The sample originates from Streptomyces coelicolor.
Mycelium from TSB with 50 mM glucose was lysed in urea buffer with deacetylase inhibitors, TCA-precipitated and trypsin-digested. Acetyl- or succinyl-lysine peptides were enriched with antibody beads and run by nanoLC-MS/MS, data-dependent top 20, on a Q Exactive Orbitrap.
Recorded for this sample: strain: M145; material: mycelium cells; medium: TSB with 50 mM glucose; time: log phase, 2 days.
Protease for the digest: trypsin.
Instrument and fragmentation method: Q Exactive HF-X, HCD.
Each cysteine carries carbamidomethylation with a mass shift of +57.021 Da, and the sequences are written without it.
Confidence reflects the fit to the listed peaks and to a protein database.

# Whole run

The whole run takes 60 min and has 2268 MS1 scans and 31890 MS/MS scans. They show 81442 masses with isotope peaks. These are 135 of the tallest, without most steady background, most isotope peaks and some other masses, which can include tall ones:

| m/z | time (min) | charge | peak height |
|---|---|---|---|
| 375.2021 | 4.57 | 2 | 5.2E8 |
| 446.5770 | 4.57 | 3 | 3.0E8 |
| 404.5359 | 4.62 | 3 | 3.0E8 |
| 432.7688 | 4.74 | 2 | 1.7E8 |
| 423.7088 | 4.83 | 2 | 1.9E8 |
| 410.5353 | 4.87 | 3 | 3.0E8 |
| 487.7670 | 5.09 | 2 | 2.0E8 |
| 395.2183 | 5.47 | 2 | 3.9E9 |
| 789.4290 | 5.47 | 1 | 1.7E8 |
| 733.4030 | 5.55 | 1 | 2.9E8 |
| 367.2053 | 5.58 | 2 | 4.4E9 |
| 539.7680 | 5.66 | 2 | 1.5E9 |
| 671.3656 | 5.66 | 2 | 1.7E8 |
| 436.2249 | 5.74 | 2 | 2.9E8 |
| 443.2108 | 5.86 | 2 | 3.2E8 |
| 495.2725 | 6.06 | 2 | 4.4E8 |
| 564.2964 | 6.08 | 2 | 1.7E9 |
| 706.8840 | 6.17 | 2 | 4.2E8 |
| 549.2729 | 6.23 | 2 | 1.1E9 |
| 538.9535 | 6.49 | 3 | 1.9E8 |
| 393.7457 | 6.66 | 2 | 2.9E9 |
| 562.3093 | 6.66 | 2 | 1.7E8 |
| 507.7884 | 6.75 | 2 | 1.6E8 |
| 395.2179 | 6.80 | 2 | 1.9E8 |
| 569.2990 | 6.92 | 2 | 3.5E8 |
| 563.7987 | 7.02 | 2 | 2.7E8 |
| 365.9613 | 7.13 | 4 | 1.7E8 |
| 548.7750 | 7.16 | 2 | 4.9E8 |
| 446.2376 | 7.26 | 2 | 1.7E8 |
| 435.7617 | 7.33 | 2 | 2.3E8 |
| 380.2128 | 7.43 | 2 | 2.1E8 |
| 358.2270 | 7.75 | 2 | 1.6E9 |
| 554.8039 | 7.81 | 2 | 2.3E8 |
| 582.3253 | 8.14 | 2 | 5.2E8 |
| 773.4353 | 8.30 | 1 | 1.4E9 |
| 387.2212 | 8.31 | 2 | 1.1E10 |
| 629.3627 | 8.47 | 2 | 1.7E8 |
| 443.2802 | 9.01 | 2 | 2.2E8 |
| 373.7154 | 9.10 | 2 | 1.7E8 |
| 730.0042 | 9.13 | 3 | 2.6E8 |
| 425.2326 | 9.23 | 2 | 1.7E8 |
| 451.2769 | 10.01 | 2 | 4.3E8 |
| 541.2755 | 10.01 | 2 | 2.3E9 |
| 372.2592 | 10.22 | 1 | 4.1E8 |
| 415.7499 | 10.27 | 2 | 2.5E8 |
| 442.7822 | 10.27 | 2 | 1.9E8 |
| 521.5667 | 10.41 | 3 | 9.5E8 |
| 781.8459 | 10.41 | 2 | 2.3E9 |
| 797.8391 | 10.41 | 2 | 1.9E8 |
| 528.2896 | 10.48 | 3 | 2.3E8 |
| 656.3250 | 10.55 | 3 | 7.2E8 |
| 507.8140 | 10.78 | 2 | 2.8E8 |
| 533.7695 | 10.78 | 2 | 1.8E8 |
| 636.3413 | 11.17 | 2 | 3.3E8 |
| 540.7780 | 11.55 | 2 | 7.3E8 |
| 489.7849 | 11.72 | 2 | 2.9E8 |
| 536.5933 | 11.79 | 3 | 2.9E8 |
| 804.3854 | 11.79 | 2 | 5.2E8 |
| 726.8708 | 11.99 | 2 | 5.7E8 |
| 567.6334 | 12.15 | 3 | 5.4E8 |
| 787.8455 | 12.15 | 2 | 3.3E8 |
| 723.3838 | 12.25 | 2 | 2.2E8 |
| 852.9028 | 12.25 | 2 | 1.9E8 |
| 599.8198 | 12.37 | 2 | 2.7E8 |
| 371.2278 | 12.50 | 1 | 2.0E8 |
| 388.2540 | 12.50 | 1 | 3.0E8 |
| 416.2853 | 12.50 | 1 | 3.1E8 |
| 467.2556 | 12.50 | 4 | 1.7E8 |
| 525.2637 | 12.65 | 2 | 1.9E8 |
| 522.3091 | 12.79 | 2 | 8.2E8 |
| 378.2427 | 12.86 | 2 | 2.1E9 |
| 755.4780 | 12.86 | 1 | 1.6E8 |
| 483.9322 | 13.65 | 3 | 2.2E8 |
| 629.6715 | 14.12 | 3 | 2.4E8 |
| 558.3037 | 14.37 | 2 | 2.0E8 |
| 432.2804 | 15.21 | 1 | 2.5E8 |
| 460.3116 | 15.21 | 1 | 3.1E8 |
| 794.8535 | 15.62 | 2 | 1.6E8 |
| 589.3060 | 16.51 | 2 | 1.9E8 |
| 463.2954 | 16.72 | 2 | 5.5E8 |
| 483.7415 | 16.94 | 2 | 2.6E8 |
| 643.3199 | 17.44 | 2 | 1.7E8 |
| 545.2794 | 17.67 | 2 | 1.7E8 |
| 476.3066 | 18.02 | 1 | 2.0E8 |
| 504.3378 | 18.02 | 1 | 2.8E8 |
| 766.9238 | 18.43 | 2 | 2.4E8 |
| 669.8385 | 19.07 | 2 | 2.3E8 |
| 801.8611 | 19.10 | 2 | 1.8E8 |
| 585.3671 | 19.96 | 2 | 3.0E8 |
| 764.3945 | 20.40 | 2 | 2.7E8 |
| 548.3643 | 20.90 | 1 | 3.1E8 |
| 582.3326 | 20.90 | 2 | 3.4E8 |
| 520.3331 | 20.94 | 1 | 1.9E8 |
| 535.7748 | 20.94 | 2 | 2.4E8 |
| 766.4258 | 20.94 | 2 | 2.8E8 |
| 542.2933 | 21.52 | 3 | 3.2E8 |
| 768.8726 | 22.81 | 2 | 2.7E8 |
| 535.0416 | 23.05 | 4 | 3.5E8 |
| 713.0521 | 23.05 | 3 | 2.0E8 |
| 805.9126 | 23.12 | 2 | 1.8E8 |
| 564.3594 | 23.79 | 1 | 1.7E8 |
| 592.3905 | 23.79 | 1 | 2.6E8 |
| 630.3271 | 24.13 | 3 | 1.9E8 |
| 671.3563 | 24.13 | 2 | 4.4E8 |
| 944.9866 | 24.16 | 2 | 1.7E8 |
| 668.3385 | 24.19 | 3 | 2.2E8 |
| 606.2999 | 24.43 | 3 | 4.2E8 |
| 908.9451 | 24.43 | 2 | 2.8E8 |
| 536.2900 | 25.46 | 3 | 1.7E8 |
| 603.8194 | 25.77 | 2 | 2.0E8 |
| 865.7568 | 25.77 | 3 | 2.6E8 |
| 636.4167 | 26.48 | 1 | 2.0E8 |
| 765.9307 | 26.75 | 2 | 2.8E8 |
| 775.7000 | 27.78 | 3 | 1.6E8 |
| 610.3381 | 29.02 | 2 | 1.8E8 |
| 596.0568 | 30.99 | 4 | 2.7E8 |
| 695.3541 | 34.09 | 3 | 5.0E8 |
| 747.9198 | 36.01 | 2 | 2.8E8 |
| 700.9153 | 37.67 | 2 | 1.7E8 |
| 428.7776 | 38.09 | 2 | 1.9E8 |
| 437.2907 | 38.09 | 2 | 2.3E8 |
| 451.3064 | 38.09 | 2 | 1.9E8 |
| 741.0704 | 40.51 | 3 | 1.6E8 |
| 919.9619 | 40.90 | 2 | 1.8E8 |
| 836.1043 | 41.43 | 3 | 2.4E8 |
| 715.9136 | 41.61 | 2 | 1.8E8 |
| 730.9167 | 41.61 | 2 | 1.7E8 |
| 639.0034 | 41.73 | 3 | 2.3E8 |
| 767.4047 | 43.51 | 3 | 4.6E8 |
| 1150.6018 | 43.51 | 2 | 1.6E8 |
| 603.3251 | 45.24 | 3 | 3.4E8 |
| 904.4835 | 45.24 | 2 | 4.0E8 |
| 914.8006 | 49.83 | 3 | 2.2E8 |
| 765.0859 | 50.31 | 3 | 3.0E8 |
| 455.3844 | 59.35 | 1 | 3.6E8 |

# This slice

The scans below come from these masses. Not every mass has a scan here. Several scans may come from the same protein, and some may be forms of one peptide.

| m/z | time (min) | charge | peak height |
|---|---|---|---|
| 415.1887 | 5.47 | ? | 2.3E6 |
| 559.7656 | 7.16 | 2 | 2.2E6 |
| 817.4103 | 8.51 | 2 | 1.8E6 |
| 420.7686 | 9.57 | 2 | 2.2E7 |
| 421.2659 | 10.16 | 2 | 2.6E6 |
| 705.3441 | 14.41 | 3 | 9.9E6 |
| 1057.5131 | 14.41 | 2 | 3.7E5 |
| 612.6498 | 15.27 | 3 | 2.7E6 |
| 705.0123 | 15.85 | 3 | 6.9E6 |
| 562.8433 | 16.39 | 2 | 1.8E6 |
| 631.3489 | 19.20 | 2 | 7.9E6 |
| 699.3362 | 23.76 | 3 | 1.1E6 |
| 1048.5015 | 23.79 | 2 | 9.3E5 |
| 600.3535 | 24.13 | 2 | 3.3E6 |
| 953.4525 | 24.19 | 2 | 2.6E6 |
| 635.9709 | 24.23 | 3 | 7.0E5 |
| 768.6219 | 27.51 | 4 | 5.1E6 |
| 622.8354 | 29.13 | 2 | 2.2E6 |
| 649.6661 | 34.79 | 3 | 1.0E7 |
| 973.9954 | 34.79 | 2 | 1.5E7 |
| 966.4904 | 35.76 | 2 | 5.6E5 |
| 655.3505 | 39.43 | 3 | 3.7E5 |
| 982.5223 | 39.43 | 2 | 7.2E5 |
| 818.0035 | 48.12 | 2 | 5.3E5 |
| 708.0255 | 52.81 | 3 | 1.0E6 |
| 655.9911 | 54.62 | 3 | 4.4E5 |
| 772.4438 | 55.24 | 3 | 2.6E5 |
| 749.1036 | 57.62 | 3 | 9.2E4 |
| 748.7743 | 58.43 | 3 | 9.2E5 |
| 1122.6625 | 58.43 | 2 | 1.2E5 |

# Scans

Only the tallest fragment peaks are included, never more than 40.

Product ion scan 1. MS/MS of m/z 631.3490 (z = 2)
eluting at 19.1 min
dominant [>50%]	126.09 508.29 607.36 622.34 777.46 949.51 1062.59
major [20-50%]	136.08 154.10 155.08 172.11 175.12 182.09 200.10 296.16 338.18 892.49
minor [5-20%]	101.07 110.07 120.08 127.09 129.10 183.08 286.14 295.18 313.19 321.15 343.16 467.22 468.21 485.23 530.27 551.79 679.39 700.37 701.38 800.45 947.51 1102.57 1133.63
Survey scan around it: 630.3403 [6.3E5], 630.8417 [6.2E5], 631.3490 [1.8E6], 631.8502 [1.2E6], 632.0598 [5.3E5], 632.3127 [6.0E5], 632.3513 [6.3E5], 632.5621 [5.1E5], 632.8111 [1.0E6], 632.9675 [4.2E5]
Leading candidate: QALGDK(+42.01)VGIYR [confident, 99%]
Source protein: Imidazoleglycerol-phosphate dehydratase (hisB, P16247)
Interpreted peaks: y8 = 949.51; y4 = 508.29; precursor-18^2 = 622.34; y9 = 1062.59; K(ac)-17 immonium = 126.09; y6 = 777.46; y5 = 607.36; b2-18 = 182.09; a2 = 172.11; b2 = 200.10; y1 = 175.12; y2 = 338.18; Y immonium = 136.08; y7 = 892.49; b3-17 = 296.16; internal GDK(+42.01) = 343.16; b3 = 313.19; b5-18 = 467.22; internal DK(+42.01) = 286.14; b5-17 = 468.21; a1 = 101.07; y2-17 = 321.15; y10 = 1133.63; b2-17 = 183.08; b3-18 = 295.18; b5 = 485.23

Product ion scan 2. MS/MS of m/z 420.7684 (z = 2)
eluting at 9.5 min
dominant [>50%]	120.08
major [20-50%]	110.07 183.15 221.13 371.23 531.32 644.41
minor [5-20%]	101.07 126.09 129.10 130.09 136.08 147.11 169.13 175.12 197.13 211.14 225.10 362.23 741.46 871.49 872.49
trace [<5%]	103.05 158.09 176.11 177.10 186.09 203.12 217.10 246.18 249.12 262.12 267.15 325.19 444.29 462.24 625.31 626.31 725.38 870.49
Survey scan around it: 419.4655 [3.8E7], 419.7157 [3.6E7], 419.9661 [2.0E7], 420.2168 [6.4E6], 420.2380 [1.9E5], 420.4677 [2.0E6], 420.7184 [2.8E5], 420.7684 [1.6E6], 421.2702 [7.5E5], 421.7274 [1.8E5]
Leading candidate: VPLSK(+42.01)VR [fairly confident, 90%]
Source protein: Fumarylacetoacetate hydrolase family protein (SCO5546, O86527)
Interpreted peaks: y4 = 531.32; y5 = 644.41; y6^2 = 371.23; y6 = 741.46; y1 = 175.12; a2 = 169.13; K(ac)-17 immonium = 126.09; b2 = 197.13; y6-18^2 = 362.23; y1-17 = 158.09; y3 = 444.29

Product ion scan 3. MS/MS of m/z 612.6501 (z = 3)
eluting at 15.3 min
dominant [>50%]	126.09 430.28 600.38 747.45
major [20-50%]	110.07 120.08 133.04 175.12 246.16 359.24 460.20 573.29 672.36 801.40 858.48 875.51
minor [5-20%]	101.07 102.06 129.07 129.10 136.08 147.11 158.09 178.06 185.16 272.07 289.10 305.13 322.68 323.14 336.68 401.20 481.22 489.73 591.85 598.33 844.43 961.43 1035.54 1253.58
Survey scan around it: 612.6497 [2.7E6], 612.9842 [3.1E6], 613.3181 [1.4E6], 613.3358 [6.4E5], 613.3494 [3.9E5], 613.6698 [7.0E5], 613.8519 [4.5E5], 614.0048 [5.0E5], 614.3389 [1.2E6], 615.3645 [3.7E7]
Leading candidate: NAHHIVECQFK(+42.01)ALAR [confident, 99%]
Source protein: Imidazoleglycerol-phosphate dehydratase (hisB, P16247)
Interpreted peaks: K(ac)-17 immonium = 126.09; y4 = 430.28; y5 = 600.38; y6 = 747.45; b4 = 460.20; b5 = 573.29; F immonium = 120.08; y1 = 175.12; H immonium = 110.07; b6 = 672.36; y3 = 359.24; y2 = 246.16; C(cam) immonium = 133.04; b7 = 801.40; y7-17 = 858.48; y7 = 875.51; Q immonium = 101.07; b3 = 323.14; b7^2 = 401.20; a2 = 158.09; b8^2 = 481.22; internal CQ = 289.10; y8 = 1035.54; b6^2 = 336.68; b8 = 961.43; E immonium = 102.06; b3-18 = 305.13

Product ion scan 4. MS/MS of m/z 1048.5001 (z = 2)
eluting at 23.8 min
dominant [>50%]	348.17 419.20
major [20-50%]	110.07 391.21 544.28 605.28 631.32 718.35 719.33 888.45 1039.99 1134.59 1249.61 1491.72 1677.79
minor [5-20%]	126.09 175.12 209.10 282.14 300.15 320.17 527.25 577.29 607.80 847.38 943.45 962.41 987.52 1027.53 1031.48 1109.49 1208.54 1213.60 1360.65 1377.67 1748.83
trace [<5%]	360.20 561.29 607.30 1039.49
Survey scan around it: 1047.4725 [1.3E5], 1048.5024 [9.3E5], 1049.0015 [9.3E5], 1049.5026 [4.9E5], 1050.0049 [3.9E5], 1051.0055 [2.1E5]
Leading candidate: (-17.03)-QVHAWNQDFVK(+42.01)SSPSGQR [confident, 99%]
Source protein: Phospho-2-dehydro-3-deoxyheptonate aldolase (aroH, P80574)
Interpreted peaks: b3 = 348.17; b4 = 419.20; y8 = 888.45; y7 = 718.35; y13 = 1491.72; y5 = 544.28; H immonium = 110.07; precursor-17^2 = 1039.99; b6 = 719.33; y10 = 1134.59; b5 = 605.28; y6 = 631.32; y14 = 1677.79; a4 = 391.21; y11 = 1249.61; y9 = 987.52; b8 = 962.41; a5 = 577.29; y12 = 1377.67; a3 = 320.17; y1 = 175.12; K(ac)-17 immonium = 126.09; b7 = 847.38; b10 = 1208.54; b9 = 1109.49; y16^2 = 943.45; y15 = 1748.83; internal HA = 209.10; b11-18 = 1360.65; y5-17 = 527.25; y3 = 360.20; precursor-18^2 = 1039.49

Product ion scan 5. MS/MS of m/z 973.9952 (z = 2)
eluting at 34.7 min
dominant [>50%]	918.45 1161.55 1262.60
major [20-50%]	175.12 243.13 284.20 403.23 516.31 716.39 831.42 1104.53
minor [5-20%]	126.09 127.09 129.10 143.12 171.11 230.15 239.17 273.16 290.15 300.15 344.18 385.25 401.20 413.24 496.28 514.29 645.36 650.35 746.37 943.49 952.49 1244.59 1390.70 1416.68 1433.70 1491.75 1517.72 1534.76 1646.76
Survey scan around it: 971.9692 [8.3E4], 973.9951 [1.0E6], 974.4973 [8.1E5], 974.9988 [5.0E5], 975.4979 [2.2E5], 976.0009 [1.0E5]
Leading candidate: GLIETK(+43.01)TGWSDAEILDR [fairly confident, 90%]
Source protein: Kinase (SCO2158, Q9X816)
Interpreted peaks: y11 = 1262.60; y10 = 1161.55; y8 = 918.45; y1 = 175.12; y6 = 716.39; y9 = 1104.53; y3 = 403.23; b3 = 284.20; y4 = 516.31; internal IE = 243.13; y7 = 831.42; y2 = 290.15; b2 = 171.11; b4 = 413.24; b5 = 514.29; y5 = 645.36; a2 = 143.12; y13-17 = 1517.72; y12-17 = 1416.68; b5-18 = 496.28; internal TK(+43.01) = 273.16; a4 = 385.25; y12 = 1433.70; y13 = 1534.76; y11-18 = 1244.59; internal IET = 344.18; y14-17 = 1646.76

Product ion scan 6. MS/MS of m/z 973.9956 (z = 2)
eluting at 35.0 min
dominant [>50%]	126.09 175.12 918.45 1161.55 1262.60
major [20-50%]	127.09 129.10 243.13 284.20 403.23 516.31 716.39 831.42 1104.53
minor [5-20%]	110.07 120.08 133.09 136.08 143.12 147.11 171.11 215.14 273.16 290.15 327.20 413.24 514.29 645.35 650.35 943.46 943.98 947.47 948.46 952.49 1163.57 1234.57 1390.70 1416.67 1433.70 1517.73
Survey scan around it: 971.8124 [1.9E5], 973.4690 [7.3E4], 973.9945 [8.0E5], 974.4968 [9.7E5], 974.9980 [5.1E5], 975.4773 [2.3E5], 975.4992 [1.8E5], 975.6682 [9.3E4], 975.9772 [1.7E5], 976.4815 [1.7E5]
Leading candidate: GLIETK(+42.01)TGWSDAEILDR via the M+1 peak [confident, 99%]
Source protein: Kinase (SCO2158, Q9X816)
Interpreted peaks: y11 = 1262.60; y10 = 1161.55; y8 = 918.45; y1 = 175.12; K(ac)-17 immonium = 126.09; y6 = 716.39; y9 = 1104.53; y3 = 403.23; b3 = 284.20; y4 = 516.31; internal IE = 243.13; y7 = 831.42; y2 = 290.15; b2 = 171.11; a2 = 143.12; b4 = 413.24; b5 = 514.29; internal IE-28 = 215.14; y5 = 645.35

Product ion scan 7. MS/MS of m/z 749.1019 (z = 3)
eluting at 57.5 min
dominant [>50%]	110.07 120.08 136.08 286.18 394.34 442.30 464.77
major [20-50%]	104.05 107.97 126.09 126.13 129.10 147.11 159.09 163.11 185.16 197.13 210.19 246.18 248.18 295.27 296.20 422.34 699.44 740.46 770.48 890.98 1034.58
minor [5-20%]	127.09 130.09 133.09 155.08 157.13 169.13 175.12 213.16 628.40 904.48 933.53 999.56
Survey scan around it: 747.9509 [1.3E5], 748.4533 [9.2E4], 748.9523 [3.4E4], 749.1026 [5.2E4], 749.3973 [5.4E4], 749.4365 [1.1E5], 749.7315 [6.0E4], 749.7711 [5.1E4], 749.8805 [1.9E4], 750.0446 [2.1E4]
Leading candidate: LK(+43.01)TLLQMGAVLTYAASVPVVK [leaning, 65%]; alternatively (+43.01)-LKTLLQMGAVLTYAASVPVVK [doubtful, 20%]
Same sequence; the site is what is uncertain.
Source protein: Phospho-2-dehydro-3-deoxyheptonate aldolase (aroH, P80574)
Interpreted peaks for the leading candidate: Y immonium = 136.08; y4 = 442.30; b8^2 = 464.77; y1 = 147.11; y1-18 = 129.10; y8 = 770.48; y7 = 699.44; b6 = 740.46; internal VPV = 296.20; y10 = 1034.58; y2 = 246.18; M immonium = 104.05; y1-17 = 130.09; y9 = 933.53; b9 = 999.56; y6 = 628.40

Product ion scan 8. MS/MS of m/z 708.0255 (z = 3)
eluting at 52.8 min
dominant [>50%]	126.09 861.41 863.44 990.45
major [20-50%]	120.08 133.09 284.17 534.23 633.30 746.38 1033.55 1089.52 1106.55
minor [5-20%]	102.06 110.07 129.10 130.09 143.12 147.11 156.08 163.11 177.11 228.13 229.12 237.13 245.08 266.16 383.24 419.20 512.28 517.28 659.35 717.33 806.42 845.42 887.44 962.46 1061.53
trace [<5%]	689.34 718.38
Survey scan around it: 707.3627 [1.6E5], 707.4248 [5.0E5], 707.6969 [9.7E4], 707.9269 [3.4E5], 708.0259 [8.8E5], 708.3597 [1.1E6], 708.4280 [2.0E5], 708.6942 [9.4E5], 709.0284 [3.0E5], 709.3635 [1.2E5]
Leading candidate: RFDDVLDEVK(+42.01)GFFEVHK [confident, 99%]
Source protein: Phospho-2-dehydro-3-deoxyheptonate aldolase (aroH, P80574)
Interpreted peaks: K(ac)-17 immonium = 126.09; y7 = 863.44; b8 = 990.45; b7 = 861.41; y2 = 284.17; b5 = 633.30; y8 = 1033.55; b4 = 534.23; b6 = 746.38; b9 = 1089.52; F immonium = 120.08; E immonium = 102.06; y5 = 659.35; y2-18 = 266.16; H immonium = 110.07; internal DE = 245.08; y8^2 = 517.28; y3 = 383.24; y6 = 806.42; internal LD = 229.12; y1 = 147.11; y4 = 512.28; precursor^2 = 1061.53; y1-18 = 129.10; K(ac) immonium = 143.12; internal K(+42.01)G = 228.13; internal VH = 237.13; b3 = 419.20; y1-17 = 130.09; a8 = 962.46; y7-18 = 845.42

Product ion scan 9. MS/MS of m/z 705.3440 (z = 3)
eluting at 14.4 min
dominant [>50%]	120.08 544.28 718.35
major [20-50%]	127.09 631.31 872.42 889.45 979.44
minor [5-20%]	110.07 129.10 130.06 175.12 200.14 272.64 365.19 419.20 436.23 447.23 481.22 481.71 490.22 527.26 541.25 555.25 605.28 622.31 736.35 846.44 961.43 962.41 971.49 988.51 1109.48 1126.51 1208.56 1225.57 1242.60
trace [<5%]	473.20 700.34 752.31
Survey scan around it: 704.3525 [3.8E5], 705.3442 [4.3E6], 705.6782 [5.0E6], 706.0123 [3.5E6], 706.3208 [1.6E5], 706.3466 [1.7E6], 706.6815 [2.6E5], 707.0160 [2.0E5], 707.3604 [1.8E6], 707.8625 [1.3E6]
Compared with scan 4, the neutral mass is about 18.02 Da heavier. The peaks in common include scan 4's y1, y5, y6 and y7.
Leading candidate: QVHAWNQDFVK(+43.01)SSPSGQR [fairly confident, 90%]
Source protein: Phospho-2-dehydro-3-deoxyheptonate aldolase (aroH, P80574)
Interpreted peaks: y7 = 718.35; y5 = 544.28; F immonium = 120.08; y6 = 631.31; y8-17 = 872.42; y8 = 889.45; b8 = 979.44; b8^2 = 490.22; b9 = 1126.51; b8-17 = 962.41; b8-17^2 = 481.71; b8-18^2 = 481.22; b10 = 1225.57; y9-17 = 971.49; y1 = 175.12; b9-17 = 1109.48; y5^2 = 272.64; b3 = 365.19; b4 = 436.23; b6 = 736.35; H immonium = 110.07; y5-17 = 527.26; b5 = 622.31; b8-18 = 961.43; b4-17 = 419.20; y9 = 988.51; y4 = 447.23; b5-17 = 605.28; a2 = 200.14; y7-18 = 700.34

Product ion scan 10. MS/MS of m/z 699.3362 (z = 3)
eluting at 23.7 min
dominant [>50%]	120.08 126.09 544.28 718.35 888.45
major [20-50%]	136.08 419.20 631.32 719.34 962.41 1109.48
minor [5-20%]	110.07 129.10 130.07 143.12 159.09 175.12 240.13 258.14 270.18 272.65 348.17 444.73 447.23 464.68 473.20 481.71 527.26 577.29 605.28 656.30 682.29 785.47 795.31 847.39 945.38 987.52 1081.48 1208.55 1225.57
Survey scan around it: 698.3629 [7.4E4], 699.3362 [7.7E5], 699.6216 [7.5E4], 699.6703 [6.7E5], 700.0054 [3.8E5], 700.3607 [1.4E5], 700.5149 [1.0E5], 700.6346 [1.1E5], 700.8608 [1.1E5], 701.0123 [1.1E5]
The same neutral mass as scan 4, at another charge and at about the same time. Recurring here: that scan's b9, b10, y1, y5, y6, y7, y8 and y9.
Leading candidate: (-17.03)-QVHAWNQDFVK(+42.01)SSPSGQR [confident, 99%]
Source protein: Phospho-2-dehydro-3-deoxyheptonate aldolase (aroH, P80574)
Interpreted peaks: K(ac)-17 immonium = 126.09; y7 = 718.35; y8 = 888.45; y5 = 544.28; F immonium = 120.08; b8 = 962.41; y6 = 631.32; b4 = 419.20; b9 = 1109.48; b5 = 605.28; b10 = 1208.55; y1 = 175.12; y9 = 987.52; H immonium = 110.07; b3 = 348.17; y5^2 = 272.65; b7 = 847.39; a9 = 1081.48; y5-17 = 527.26; K(ac) immonium = 143.12; y4 = 447.23; internal VK(+42.01) = 270.18; b8-17^2 = 473.20; a5 = 577.29; y8^2 = 444.73; internal K(+42.01)S-18 = 240.13; b8^2 = 481.71; W immonium = 159.09; internal K(+42.01)S = 258.14; b8-17 = 945.38

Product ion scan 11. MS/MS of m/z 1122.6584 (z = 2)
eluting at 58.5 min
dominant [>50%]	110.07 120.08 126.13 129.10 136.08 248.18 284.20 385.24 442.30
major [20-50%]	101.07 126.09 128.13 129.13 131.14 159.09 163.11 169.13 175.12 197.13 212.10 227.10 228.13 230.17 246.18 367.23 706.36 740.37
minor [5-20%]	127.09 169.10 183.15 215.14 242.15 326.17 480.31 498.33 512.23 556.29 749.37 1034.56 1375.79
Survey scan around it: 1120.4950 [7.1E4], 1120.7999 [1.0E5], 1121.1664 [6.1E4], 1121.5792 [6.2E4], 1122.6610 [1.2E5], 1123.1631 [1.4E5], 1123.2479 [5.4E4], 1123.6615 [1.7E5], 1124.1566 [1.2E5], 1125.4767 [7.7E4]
Leading candidate: LK(+42.01)TLLQMGAVLTYAASVPVVK [fairly confident, 90%]
Source protein: Phospho-2-dehydro-3-deoxyheptonate aldolase (aroH, P80574)
Interpreted peaks: y4 = 442.30; Y immonium = 136.08; y1-18 = 129.10; b2 = 284.20; b3 = 385.24; K(ac)-17 immonium = 126.09; Q immonium = 101.07; b3-18 = 367.23; internal GAV = 228.13; y2 = 246.18; b4 = 498.33; b4-18 = 480.31

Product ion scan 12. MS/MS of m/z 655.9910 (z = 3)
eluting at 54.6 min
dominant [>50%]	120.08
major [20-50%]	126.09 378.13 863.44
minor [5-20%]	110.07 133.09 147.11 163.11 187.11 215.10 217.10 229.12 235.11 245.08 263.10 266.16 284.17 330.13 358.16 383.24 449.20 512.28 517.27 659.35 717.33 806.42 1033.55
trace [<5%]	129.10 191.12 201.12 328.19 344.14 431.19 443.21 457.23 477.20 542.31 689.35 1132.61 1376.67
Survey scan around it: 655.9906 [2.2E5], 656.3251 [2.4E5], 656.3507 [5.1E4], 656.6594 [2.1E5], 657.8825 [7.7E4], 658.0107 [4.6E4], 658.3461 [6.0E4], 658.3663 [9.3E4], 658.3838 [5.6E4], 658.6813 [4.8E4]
Against scan 8, this peptide measures about 156.10 Da lighter. Shared peaks include scan 8's y2, y3, y4, y5, y6, y7, y8 and y8^2. Moved by the same mass: that scan's b3 to 263.10 (b2 here), b4 to 378.13 (b3 here), b5 to 477.20 (b4 here).
Leading candidate: FDDVLDEVK(+42.01)GFFEVHK [confident, 99%]
Source protein: Phospho-2-dehydro-3-deoxyheptonate aldolase (aroH, P80574)
Interpreted peaks: F immonium = 120.08; K(ac)-17 immonium = 126.09; y7 = 863.44; b3 = 378.13; y8 = 1033.55; y2 = 284.17; a2 = 235.11; b2 = 263.10; internal DV-28 = 187.11; y5 = 659.35; y2-18 = 266.16; H immonium = 110.07; internal LDE = 358.16; internal DDV = 330.13; internal DV = 215.10; internal LD = 229.12; internal DE = 245.08; a4 = 449.20; y3 = 383.24; y1 = 147.11; y6 = 806.42; y8^2 = 517.27; y4 = 512.28; y9 = 1132.61; internal DDVL = 443.21; internal DEV = 344.14; internal DVL = 328.19; internal VLDE = 457.23; y1-18 = 129.10; internal LD-28 = 201.12; b4 = 477.20

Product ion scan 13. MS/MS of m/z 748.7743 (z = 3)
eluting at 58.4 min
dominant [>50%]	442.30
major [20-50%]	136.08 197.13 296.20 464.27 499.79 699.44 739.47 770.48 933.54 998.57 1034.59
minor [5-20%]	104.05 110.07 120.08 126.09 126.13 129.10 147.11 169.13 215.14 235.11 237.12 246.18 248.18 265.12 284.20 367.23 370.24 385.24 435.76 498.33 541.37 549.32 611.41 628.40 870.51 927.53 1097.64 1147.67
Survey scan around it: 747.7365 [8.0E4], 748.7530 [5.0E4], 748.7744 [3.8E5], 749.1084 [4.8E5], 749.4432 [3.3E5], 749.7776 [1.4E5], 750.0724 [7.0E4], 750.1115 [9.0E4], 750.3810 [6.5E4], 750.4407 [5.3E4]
The same neutral mass as scan 11, in a different charge state and at about the same time. The peaks in common include that scan's b2, b3, b4, y2 and y4.
Leading candidate: LK(+42.01)TLLQMGAVLTYAASVPVVK [fairly confident, 85%]; alternatively (+42.01)-LKTLLQMGAVLTYAASVPVVK [doubtful, 15%]
Same sequence; the site is what is uncertain.
Source protein: Phospho-2-dehydro-3-deoxyheptonate aldolase (aroH, P80574)
Interpreted peaks for the leading candidate: y4 = 442.30; b8^2 = 464.27; Y immonium = 136.08; y8 = 770.48; y7 = 699.44; internal VPV = 296.20; b6 = 739.47; b9 = 998.57; y9 = 933.54; internal VP = 197.13; b9^2 = 499.79; y10 = 1034.59; y6 = 628.40; y2 = 246.18; b2 = 284.20; K(ac)-17 immonium = 126.09; M immonium = 104.05; b3 = 385.24; b7^2 = 435.76; y5 = 541.37; y1 = 147.11; y1-18 = 129.10; b10^2 = 549.32; b6^2 = 370.24; internal TY-28 = 237.12; b5 = 611.41; y11 = 1147.67; b4 = 498.33; b8 = 927.53; internal TL = 215.14; b10 = 1097.64; b3-18 = 367.23; internal VP-28 = 169.13; b7 = 870.51; internal TY = 265.12; internal YA = 235.11

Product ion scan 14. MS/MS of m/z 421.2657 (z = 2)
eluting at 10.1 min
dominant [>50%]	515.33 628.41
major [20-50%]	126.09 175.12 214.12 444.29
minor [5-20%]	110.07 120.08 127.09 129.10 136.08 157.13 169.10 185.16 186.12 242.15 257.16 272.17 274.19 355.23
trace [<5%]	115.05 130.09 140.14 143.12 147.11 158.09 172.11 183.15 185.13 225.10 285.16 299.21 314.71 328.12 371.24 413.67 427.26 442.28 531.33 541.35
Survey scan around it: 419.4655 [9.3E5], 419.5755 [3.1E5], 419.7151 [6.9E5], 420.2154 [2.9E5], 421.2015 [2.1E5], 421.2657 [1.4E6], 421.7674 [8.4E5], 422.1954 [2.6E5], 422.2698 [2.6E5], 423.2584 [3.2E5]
Leading candidate: VPLSK(+42.01)VR via the M+1 peak [fairly confident, 90%]
Source protein: Fumarylacetoacetate hydrolase family protein (SCO5546, O86527)
Interpreted peaks: y3 = 444.29; y1 = 175.12; K(ac)-17 immonium = 126.09; y2 = 274.19; y2-17 = 257.16; K(ac) immonium = 143.12; y4 = 531.33; y6^2 = 371.24; y3-17 = 427.26; y1-17 = 158.09

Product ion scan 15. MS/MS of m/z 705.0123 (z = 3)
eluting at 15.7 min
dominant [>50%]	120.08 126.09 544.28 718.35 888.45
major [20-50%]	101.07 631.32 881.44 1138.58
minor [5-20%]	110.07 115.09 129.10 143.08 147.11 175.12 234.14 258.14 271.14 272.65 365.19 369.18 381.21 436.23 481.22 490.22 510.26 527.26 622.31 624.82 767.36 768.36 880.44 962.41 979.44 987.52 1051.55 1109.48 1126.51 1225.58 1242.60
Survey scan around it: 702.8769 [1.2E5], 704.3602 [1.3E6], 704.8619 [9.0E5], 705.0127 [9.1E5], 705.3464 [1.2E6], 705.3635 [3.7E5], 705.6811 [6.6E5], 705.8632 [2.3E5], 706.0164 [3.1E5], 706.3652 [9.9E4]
Relative to scan 10, the neutral mass is about 17.03 Da heavier. Shared peaks include scan 10's y1, y5, y5^2, y6, y7, y8 and y9. Shifted by that mass, divided by the ion's charge: that scan's b3 to 365.19, b4 to 436.23, b5 to 622.31, b8 to 979.44, b8^2 to 490.22.
Leading candidate: QVHAWNQDFVK(+42.01)SSPSGQR [confident, 99%]
Source protein: Phospho-2-dehydro-3-deoxyheptonate aldolase (aroH, P80574)
Interpreted peaks: y7 = 718.35; K(ac)-17 immonium = 126.09; y8 = 888.45; y5 = 544.28; F immonium = 120.08; y6 = 631.32; a1 = 101.07; b8 = 979.44; y9 = 987.52; b8^2 = 490.22; b8-17 = 962.41; b10 = 1225.58; b9 = 1126.51; H immonium = 110.07; y1 = 175.12; b8-18^2 = 481.22; b5 = 622.31; internal K(+42.01)S = 258.14; b3 = 365.19; y5^2 = 272.65; b9-17 = 1109.48; y5-17 = 527.26; b4 = 436.23

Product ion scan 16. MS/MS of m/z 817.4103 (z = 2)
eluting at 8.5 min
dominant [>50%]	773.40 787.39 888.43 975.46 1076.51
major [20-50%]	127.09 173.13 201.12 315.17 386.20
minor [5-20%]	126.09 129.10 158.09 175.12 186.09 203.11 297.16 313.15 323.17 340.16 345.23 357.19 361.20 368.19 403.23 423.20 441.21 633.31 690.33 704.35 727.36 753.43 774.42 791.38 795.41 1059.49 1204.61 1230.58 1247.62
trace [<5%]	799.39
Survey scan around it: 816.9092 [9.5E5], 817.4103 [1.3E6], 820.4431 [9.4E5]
Leading candidate: TVNAK(+42.01)TSPSAGNTWR via the M+2 peak [confident, 99%]
Source protein: Phospho-2-dehydro-3-deoxyheptonate aldolase (aroH, P80574)
Interpreted peaks: y10 = 1076.51; y8 = 888.43; y9 = 975.46; a2 = 173.13; b3 = 315.17; b2 = 201.12; b4 = 386.20; y1 = 175.12; internal NA = 186.09; y5 = 633.31; y1-17 = 158.09; b7-17 = 727.36; y2 = 361.20; y7 = 791.38; y6 = 704.35; internal PSAG = 313.15; K(ac)-17 immonium = 126.09; y10-17 = 1059.49; b4-18 = 368.19; b3-18 = 297.16

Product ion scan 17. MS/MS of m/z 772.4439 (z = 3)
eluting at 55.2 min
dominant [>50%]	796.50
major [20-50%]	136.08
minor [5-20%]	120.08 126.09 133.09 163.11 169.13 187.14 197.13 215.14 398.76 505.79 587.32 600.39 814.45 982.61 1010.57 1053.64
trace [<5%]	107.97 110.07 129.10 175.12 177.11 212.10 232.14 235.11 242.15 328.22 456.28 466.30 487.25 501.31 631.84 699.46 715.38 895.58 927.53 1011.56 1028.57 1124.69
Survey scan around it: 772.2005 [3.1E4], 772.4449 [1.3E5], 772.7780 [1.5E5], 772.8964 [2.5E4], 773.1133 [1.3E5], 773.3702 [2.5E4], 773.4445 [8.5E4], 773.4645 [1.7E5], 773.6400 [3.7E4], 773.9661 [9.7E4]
Leading candidate: TLLQMGAVLTYAASVPVVK(+42.01)VGR [confident, 99%]
Source protein: Phospho-2-dehydro-3-deoxyheptonate aldolase (aroH, P80574)
Interpreted peaks: y7 = 796.50; Y immonium = 136.08; b2 = 215.14; y7^2 = 398.76; b5 = 587.32; a2 = 187.14; y9 = 982.61; b10-18 = 1010.57; b8 = 814.45; K(ac)-17 immonium = 126.09; y10 = 1053.64; b2-18 = 197.13; y1 = 175.12; b10-17 = 1011.56; b7 = 715.38; y4 = 501.31; internal LQ = 242.15; y8 = 895.58; b10 = 1028.57; internal YA = 235.11; y11 = 1124.69; b9 = 927.53; y6 = 699.46; b3 = 328.22; b4 = 456.28; internal PVVK(+42.01) = 466.30; y2 = 232.14

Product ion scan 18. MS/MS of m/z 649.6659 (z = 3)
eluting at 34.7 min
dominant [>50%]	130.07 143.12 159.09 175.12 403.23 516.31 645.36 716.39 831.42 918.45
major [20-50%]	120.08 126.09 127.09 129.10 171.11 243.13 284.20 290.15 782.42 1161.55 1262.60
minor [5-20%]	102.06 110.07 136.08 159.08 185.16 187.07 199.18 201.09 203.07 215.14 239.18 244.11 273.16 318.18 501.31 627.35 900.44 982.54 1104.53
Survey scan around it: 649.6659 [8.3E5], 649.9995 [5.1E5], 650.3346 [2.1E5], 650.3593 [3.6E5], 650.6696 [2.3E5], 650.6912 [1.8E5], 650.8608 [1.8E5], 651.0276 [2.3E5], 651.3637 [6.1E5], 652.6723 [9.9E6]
Leading candidate: GLIETK(+42.01)TGWSDAEILDR via the M+1 peak [confident, 99%]
Source protein: Kinase (SCO2158, Q9X816)
Interpreted peaks: y8 = 918.45; a2 = 143.12; y4 = 516.31; y1 = 175.12; W immonium = 159.09; y6 = 716.39; y3 = 403.23; y7 = 831.42; y5 = 645.36; b2 = 171.11; K(ac)-17 immonium = 126.09; y10 = 1161.55; internal IE = 243.13; b3 = 284.20; y11 = 1262.60; y2 = 290.15; internal IE-28 = 215.14; y9 = 1104.53; internal GW = 244.11; internal SD = 203.07; internal AE = 201.09; E immonium = 102.06; internal TG = 159.08; y8-18 = 900.44; internal DA = 187.07

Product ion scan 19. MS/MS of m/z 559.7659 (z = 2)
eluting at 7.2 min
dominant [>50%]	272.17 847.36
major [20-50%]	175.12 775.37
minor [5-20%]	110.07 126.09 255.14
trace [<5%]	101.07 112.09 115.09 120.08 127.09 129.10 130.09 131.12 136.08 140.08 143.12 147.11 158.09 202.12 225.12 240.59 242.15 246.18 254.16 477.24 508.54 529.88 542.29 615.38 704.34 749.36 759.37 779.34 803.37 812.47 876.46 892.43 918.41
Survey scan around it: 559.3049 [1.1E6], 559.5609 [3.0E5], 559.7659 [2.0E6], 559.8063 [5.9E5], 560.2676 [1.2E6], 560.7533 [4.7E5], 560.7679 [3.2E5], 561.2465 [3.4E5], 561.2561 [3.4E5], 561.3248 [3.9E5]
Leading candidate: unassigned

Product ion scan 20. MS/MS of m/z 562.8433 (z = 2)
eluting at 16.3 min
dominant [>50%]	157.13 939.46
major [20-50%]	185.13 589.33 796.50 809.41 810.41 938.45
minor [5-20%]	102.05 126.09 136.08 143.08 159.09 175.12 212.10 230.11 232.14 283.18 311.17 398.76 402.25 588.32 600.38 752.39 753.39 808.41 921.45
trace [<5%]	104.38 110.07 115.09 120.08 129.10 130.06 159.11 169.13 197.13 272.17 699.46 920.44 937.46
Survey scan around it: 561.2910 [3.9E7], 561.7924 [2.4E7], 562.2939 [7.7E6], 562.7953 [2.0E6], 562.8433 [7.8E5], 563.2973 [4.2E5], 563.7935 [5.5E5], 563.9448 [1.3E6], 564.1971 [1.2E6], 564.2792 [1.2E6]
Against scan 17, this peptide measures about 1190.64 Da lighter. Shared peaks include that scan's y1, y2, y6, y7 and y7^2.
Leading candidate: AASVPVVK(+42.01)VGR [confident, 98%]
Source protein: Phospho-2-dehydro-3-deoxyheptonate aldolase (aroH, P80574)
Interpreted peaks: y7 = 796.50; y2 = 232.14; K(ac)-17 immonium = 126.09; b3-18 = 212.10; y1 = 175.12; b3 = 230.11; y7^2 = 398.76; b4-18 = 311.17; y5 = 600.38; b2 = 143.08; a2 = 115.09; y6 = 699.46

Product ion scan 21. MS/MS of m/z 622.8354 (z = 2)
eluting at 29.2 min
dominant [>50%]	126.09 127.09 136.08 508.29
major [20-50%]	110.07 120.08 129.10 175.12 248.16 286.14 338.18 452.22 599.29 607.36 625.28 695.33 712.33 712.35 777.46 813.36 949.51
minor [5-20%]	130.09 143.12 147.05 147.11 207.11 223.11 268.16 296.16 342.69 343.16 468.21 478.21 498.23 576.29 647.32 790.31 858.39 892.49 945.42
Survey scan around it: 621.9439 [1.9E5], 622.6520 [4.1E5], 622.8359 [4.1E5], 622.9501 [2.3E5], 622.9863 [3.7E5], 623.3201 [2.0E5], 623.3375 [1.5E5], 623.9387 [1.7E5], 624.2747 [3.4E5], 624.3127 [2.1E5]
Relative to scan 1, this peptide measures about 17.03 Da lighter. Recurring here: scan 1's y1, y2, y4, y5, y6, y7 and y8. Moved by the same mass: that scan's b3 to 296.16, b5 to 468.21.
Leading candidate: (-17.03)-QALGDK(+42.01)VGIYR [confident, 99%]
Source protein: Imidazoleglycerol-phosphate dehydratase (hisB, P16247)
Interpreted peaks: y4 = 508.29; Y immonium = 136.08; K(ac)-17 immonium = 126.09; y5 = 607.36; y1 = 175.12; y2 = 338.18; y8 = 949.51; y6 = 777.46; internal LGD = 286.14; internal GDK(+42.01) = 343.16; b5 = 468.21; b3 = 296.16; y7 = 892.49; a3 = 268.16; K(ac) immonium = 143.12

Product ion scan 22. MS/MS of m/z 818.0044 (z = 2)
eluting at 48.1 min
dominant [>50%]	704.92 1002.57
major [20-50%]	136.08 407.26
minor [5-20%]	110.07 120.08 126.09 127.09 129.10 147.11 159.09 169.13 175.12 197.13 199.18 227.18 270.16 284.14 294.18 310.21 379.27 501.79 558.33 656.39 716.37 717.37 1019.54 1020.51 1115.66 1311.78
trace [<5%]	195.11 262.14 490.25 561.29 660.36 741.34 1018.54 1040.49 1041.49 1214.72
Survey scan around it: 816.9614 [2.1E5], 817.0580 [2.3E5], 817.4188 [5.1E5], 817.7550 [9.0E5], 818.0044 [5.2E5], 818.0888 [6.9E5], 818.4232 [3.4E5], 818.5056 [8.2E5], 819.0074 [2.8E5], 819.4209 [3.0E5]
Leading candidate: LLPPVLPSK(+42.01)VVAFGR [fairly confident, 90%]
Source protein: Fumarylacetoacetate hydrolase family protein (SCO5546, O86527)
Interpreted peaks: y13^2 = 704.92; y9 = 1002.57; internal LPPV = 407.26; internal PPV = 294.18; internal PV = 197.13; internal PV-28 = 169.13; K(ac)-17 immonium = 126.09; F immonium = 120.08; y10 = 1115.66; y12 = 1311.78; y12^2 = 656.39; a2 = 199.18; internal PVL = 310.21; y1 = 175.12; b2 = 227.18; y9^2 = 501.79; y10^2 = 558.33; internal PP = 195.11; y11 = 1214.72

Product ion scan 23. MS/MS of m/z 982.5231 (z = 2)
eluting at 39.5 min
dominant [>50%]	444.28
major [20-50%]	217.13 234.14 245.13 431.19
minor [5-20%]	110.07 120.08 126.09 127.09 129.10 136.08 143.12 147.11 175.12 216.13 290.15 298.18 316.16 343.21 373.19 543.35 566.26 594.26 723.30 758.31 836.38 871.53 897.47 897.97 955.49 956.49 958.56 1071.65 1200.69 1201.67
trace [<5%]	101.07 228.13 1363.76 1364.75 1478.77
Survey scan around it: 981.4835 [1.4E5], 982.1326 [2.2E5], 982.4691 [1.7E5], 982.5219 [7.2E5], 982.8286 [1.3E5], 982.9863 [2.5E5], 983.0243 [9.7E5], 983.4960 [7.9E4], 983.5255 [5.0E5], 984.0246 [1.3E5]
Leading candidate: GIPFADYELSGTK(+42.01)VPLSK [confident, 99%]
Source protein: Fumarylacetoacetate hydrolase family protein (SCO5546, O86527)
Interpreted peaks: y4 = 444.28; internal PFAD = 431.19; internal PF-28 = 217.13; internal PF = 245.13; y2 = 234.14; y9 = 958.56; K(ac)-17 immonium = 126.09; internal PFA = 316.16; y8 = 871.53; internal PFADYE = 723.30; y1-18 = 129.10; a2 = 143.12; y5 = 543.35; Y immonium = 136.08; y10 = 1071.65; F immonium = 120.08; y11 = 1200.69; internal PLS = 298.18; y16^2 13C = 897.97; internal PFADY = 594.26; y1 = 147.11; y2-18 = 216.13; y16^2 = 897.47; y12 13C = 1364.75; y13 = 1478.77; y12 = 1363.76

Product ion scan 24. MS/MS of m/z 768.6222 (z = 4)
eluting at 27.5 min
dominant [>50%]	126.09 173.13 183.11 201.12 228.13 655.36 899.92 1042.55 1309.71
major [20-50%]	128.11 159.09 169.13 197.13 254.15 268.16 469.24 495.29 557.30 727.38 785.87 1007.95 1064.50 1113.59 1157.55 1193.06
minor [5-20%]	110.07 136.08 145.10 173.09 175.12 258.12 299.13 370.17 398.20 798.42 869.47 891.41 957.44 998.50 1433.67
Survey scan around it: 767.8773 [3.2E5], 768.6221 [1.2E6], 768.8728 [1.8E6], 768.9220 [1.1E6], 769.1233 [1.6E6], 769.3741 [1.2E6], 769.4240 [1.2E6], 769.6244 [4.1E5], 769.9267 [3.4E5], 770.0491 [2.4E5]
Leading candidate: VTASGATVAWITDPMHGNTYEAASGHK(+42.01)TR [confident, 99%]
Source protein: Phospho-2-dehydro-3-deoxyheptonate aldolase (aroH, P80574)
Interpreted peaks: y16^2 = 899.92; K(ac)-17 immonium = 126.09; a2 = 173.13; b2-18 = 183.11; b2 = 201.12; y18^2 = 1007.95; b3-18 = 254.15; y20^2 = 1157.55; y21^2 = 1193.06; y19^2 = 1064.50; y6 = 727.38; W immonium = 159.09; b6-18 = 469.24; y14^2 = 785.87; y8 = 869.47; internal AW = 258.12; y7 = 798.42; Y immonium = 136.08; b5-18 = 398.20; y9 = 998.50; internal TA-28 = 145.10; y17^2 = 957.44; y13 = 1433.67; internal TA = 173.09; y16-17^2 = 891.41; H immonium = 110.07; y1 = 175.12

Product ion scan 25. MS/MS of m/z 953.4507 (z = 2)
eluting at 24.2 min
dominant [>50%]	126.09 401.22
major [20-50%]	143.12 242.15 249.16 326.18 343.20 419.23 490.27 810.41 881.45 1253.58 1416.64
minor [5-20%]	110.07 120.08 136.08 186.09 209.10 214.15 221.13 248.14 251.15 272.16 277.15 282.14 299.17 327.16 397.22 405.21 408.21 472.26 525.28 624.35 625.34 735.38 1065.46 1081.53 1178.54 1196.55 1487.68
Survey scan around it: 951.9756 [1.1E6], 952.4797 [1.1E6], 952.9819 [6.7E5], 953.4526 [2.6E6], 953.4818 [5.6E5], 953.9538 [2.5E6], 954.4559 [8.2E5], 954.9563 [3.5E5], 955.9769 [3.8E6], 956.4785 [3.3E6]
Leading candidate: FTK(+42.01)AYGDEAAGEVQAHLG [confident, 99%]
Source protein: Kinase (SCO2158, Q9X816)
Interpreted peaks: K(ac)-17 immonium = 126.09; b3-18 = 401.22; b3 = 419.23; y13 = 1253.58; y3 = 326.18; b4 = 490.27; y14 = 1416.64; y8 = 810.41; internal K(+42.01)A = 242.15; y9 = 881.45; internal TK(+42.01)A = 343.20; K(ac) immonium = 143.12; y5 = 525.28; Y immonium = 136.08; y15 = 1487.68; y6 = 624.35; F immonium = 120.08; internal VQA = 299.17; y4 = 397.22; internal K(+42.01)A-28 = 214.15; H immonium = 110.07; internal TK(+42.01) = 272.16; internal K(+42.01)AY = 405.21; y11 = 1081.53; y12-18 = 1178.54; y12 = 1196.55; a2 = 221.13; internal HL = 251.15; internal AH = 209.10; b4-18 = 472.26; y7-18 = 735.38

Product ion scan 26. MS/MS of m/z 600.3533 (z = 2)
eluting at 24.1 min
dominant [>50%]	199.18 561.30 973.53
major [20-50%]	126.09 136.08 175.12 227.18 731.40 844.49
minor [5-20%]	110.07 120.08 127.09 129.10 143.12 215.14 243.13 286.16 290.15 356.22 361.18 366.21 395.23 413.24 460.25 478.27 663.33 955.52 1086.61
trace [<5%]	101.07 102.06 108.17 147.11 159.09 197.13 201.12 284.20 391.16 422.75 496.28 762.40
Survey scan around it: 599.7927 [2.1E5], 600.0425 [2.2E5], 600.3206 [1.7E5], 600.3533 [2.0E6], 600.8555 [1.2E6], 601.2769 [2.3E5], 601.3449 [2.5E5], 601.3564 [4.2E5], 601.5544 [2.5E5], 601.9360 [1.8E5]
Leading candidate: LIELK(+42.01)TVADR [confident, 99%]
Source protein: Kinase (SCO2158, Q9X816)
Interpreted peaks: a2 = 199.18; y8 = 973.53; y5 = 561.30; y6 = 731.40; b2 = 227.18; y7 = 844.49; K(ac)-17 immonium = 126.09; y1 = 175.12; y3 = 361.18; b3 = 356.22; y4 = 460.25; y8-18 = 955.52; internal ELK(+42.01)-18 = 395.23; internal IE-28 = 215.14; internal IE = 243.13; K(ac) immonium = 143.12; y2 = 290.15; y6^2 = 366.21; internal ELK(+42.01) = 413.24; y8-18^2 = 478.27; y9 = 1086.61; E immonium = 102.06; internal LK(+42.01) = 284.20; y7^2 = 422.75; internal TV = 201.12

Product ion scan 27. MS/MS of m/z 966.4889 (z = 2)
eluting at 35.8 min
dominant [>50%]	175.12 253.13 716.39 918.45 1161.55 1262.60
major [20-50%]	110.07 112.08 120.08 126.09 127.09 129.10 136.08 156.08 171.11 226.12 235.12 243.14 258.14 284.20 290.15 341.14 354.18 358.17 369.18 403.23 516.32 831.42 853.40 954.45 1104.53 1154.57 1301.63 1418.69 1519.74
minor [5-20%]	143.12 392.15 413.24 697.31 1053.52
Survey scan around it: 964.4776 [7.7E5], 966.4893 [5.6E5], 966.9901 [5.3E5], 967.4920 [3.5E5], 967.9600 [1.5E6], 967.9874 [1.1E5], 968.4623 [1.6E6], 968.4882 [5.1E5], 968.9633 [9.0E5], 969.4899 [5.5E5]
Relative to scan 5, the neutral mass is about 15.01 Da lighter. The peaks in common include scan 5's y3, y4, y6, y7, y8, y9, y10 and y11. Moved by the same mass: scan 5's y12 to 1418.69, y13 to 1519.74.
Leading candidate: GLIETK(+27.99)TGWSDAEILDR [fairly confident, 90%]
Source protein: Kinase (SCO2158, Q9X816)
Interpreted peaks: y10 = 1161.55; y11 = 1262.60; y8 = 918.45; y1 = 175.12; y6 = 716.39; y3 = 403.23; b3 = 284.20; y9 = 1104.53; y4 = 516.32; y13 = 1519.74; b2 = 171.11; internal TK(+27.99) = 258.14; y7 = 831.42; y12 = 1418.69; y2 = 290.15; a2 = 143.12; b4 = 413.24

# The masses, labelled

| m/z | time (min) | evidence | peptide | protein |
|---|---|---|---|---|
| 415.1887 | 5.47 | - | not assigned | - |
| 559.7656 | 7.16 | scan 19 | not assigned | - |
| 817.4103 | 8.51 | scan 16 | TVNAK(+42.01)TSPSAGNTWR via the M+2 peak | aroH |
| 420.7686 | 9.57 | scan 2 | VPLSK(+42.01)VR | Fumarylacetoacetate hydrolase family protein (O86527) |
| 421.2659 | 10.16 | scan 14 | VPLSK(+42.01)VR via the M+1 peak | Fumarylacetoacetate hydrolase family protein (O86527) |
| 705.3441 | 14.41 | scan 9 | QVHAWNQDFVK(+43.01)SSPSGQR | aroH |
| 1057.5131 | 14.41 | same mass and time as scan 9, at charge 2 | QVHAWNQDFVK(+43.01)SSPSGQR | aroH |
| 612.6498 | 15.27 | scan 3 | NAHHIVECQFK(+42.01)ALAR | hisB |
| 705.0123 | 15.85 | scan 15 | QVHAWNQDFVK(+42.01)SSPSGQR | aroH |
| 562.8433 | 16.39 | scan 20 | AASVPVVK(+42.01)VGR | aroH |
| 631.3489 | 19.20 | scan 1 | QALGDK(+42.01)VGIYR | hisB |
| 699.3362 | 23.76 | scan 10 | (-17.03)-QVHAWNQDFVK(+42.01)SSPSGQR | aroH |
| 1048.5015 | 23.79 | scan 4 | (-17.03)-QVHAWNQDFVK(+42.01)SSPSGQR | aroH |
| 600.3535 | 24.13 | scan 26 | LIELK(+42.01)TVADR | Kinase (Q9X816) |
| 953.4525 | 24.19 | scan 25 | FTK(+42.01)AYGDEAAGEVQAHLG | Kinase (Q9X816) |
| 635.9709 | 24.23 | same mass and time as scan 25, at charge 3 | FTK(+42.01)AYGDEAAGEVQAHLG | Kinase (Q9X816) |
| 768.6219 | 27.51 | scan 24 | VTASGATVAWITDPMHGNTYEAASGHK(+42.01)TR | aroH |
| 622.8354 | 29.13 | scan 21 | (-17.03)-QALGDK(+42.01)VGIYR | hisB |
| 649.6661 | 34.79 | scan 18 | GLIETK(+42.01)TGWSDAEILDR via the M+1 peak | Kinase (Q9X816) |
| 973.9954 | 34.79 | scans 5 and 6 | GLIETK(+42.01)TGWSDAEILDR via the M+1 peak | Kinase (Q9X816) |
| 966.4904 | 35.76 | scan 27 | GLIETK(+27.99)TGWSDAEILDR | Kinase (Q9X816) |
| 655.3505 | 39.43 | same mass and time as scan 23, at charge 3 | GIPFADYELSGTK(+42.01)VPLSK | Fumarylacetoacetate hydrolase family protein (O86527) |
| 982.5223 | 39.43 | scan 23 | GIPFADYELSGTK(+42.01)VPLSK | Fumarylacetoacetate hydrolase family protein (O86527) |
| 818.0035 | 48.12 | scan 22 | LLPPVLPSK(+42.01)VVAFGR | Fumarylacetoacetate hydrolase family protein (O86527) |
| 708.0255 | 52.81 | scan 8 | RFDDVLDEVK(+42.01)GFFEVHK | aroH |
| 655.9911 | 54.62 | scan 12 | FDDVLDEVK(+42.01)GFFEVHK | aroH |
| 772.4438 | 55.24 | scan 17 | TLLQMGAVLTYAASVPVVK(+42.01)VGR | aroH |
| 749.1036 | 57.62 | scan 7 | LK(+43.01)TLLQMGAVLTYAASVPVVK (site uncertain) | aroH |
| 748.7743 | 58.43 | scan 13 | LK(+42.01)TLLQMGAVLTYAASVPVVK (site uncertain) | aroH |
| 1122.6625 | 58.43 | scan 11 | LK(+42.01)TLLQMGAVLTYAASVPVVK | aroH |

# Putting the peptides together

- Scans 1, 3 and 21: 2 peptides of Imidazoleglycerol-phosphate dehydratase (hisB, P16247). These scans cover residues 81-91 and 160-174 of its 197 residues.
- Scans 2, 14, 22 and 23: 3 peptides of Fumarylacetoacetate hydrolase family protein (SCO5546, O86527). These scans cover residues 32-66 of its 261 residues.
- Scans 4, 7, 8, 9, 10, 11, 12, 13, 15, 16, 17, 20 and 24: 8 peptides of Phospho-2-dehydro-3-deoxyheptonate aldolase (aroH, P80574). These scans cover residues 2-16, 90-113, 186-203 and 341-386 of its 450 residues.
- Scans 5, 6, 18, 25, 26 and 27: 3 peptides of Kinase (SCO2158, Q9X816). These scans cover residues 140-149, 214-230 and 321-338 of its 338 residues.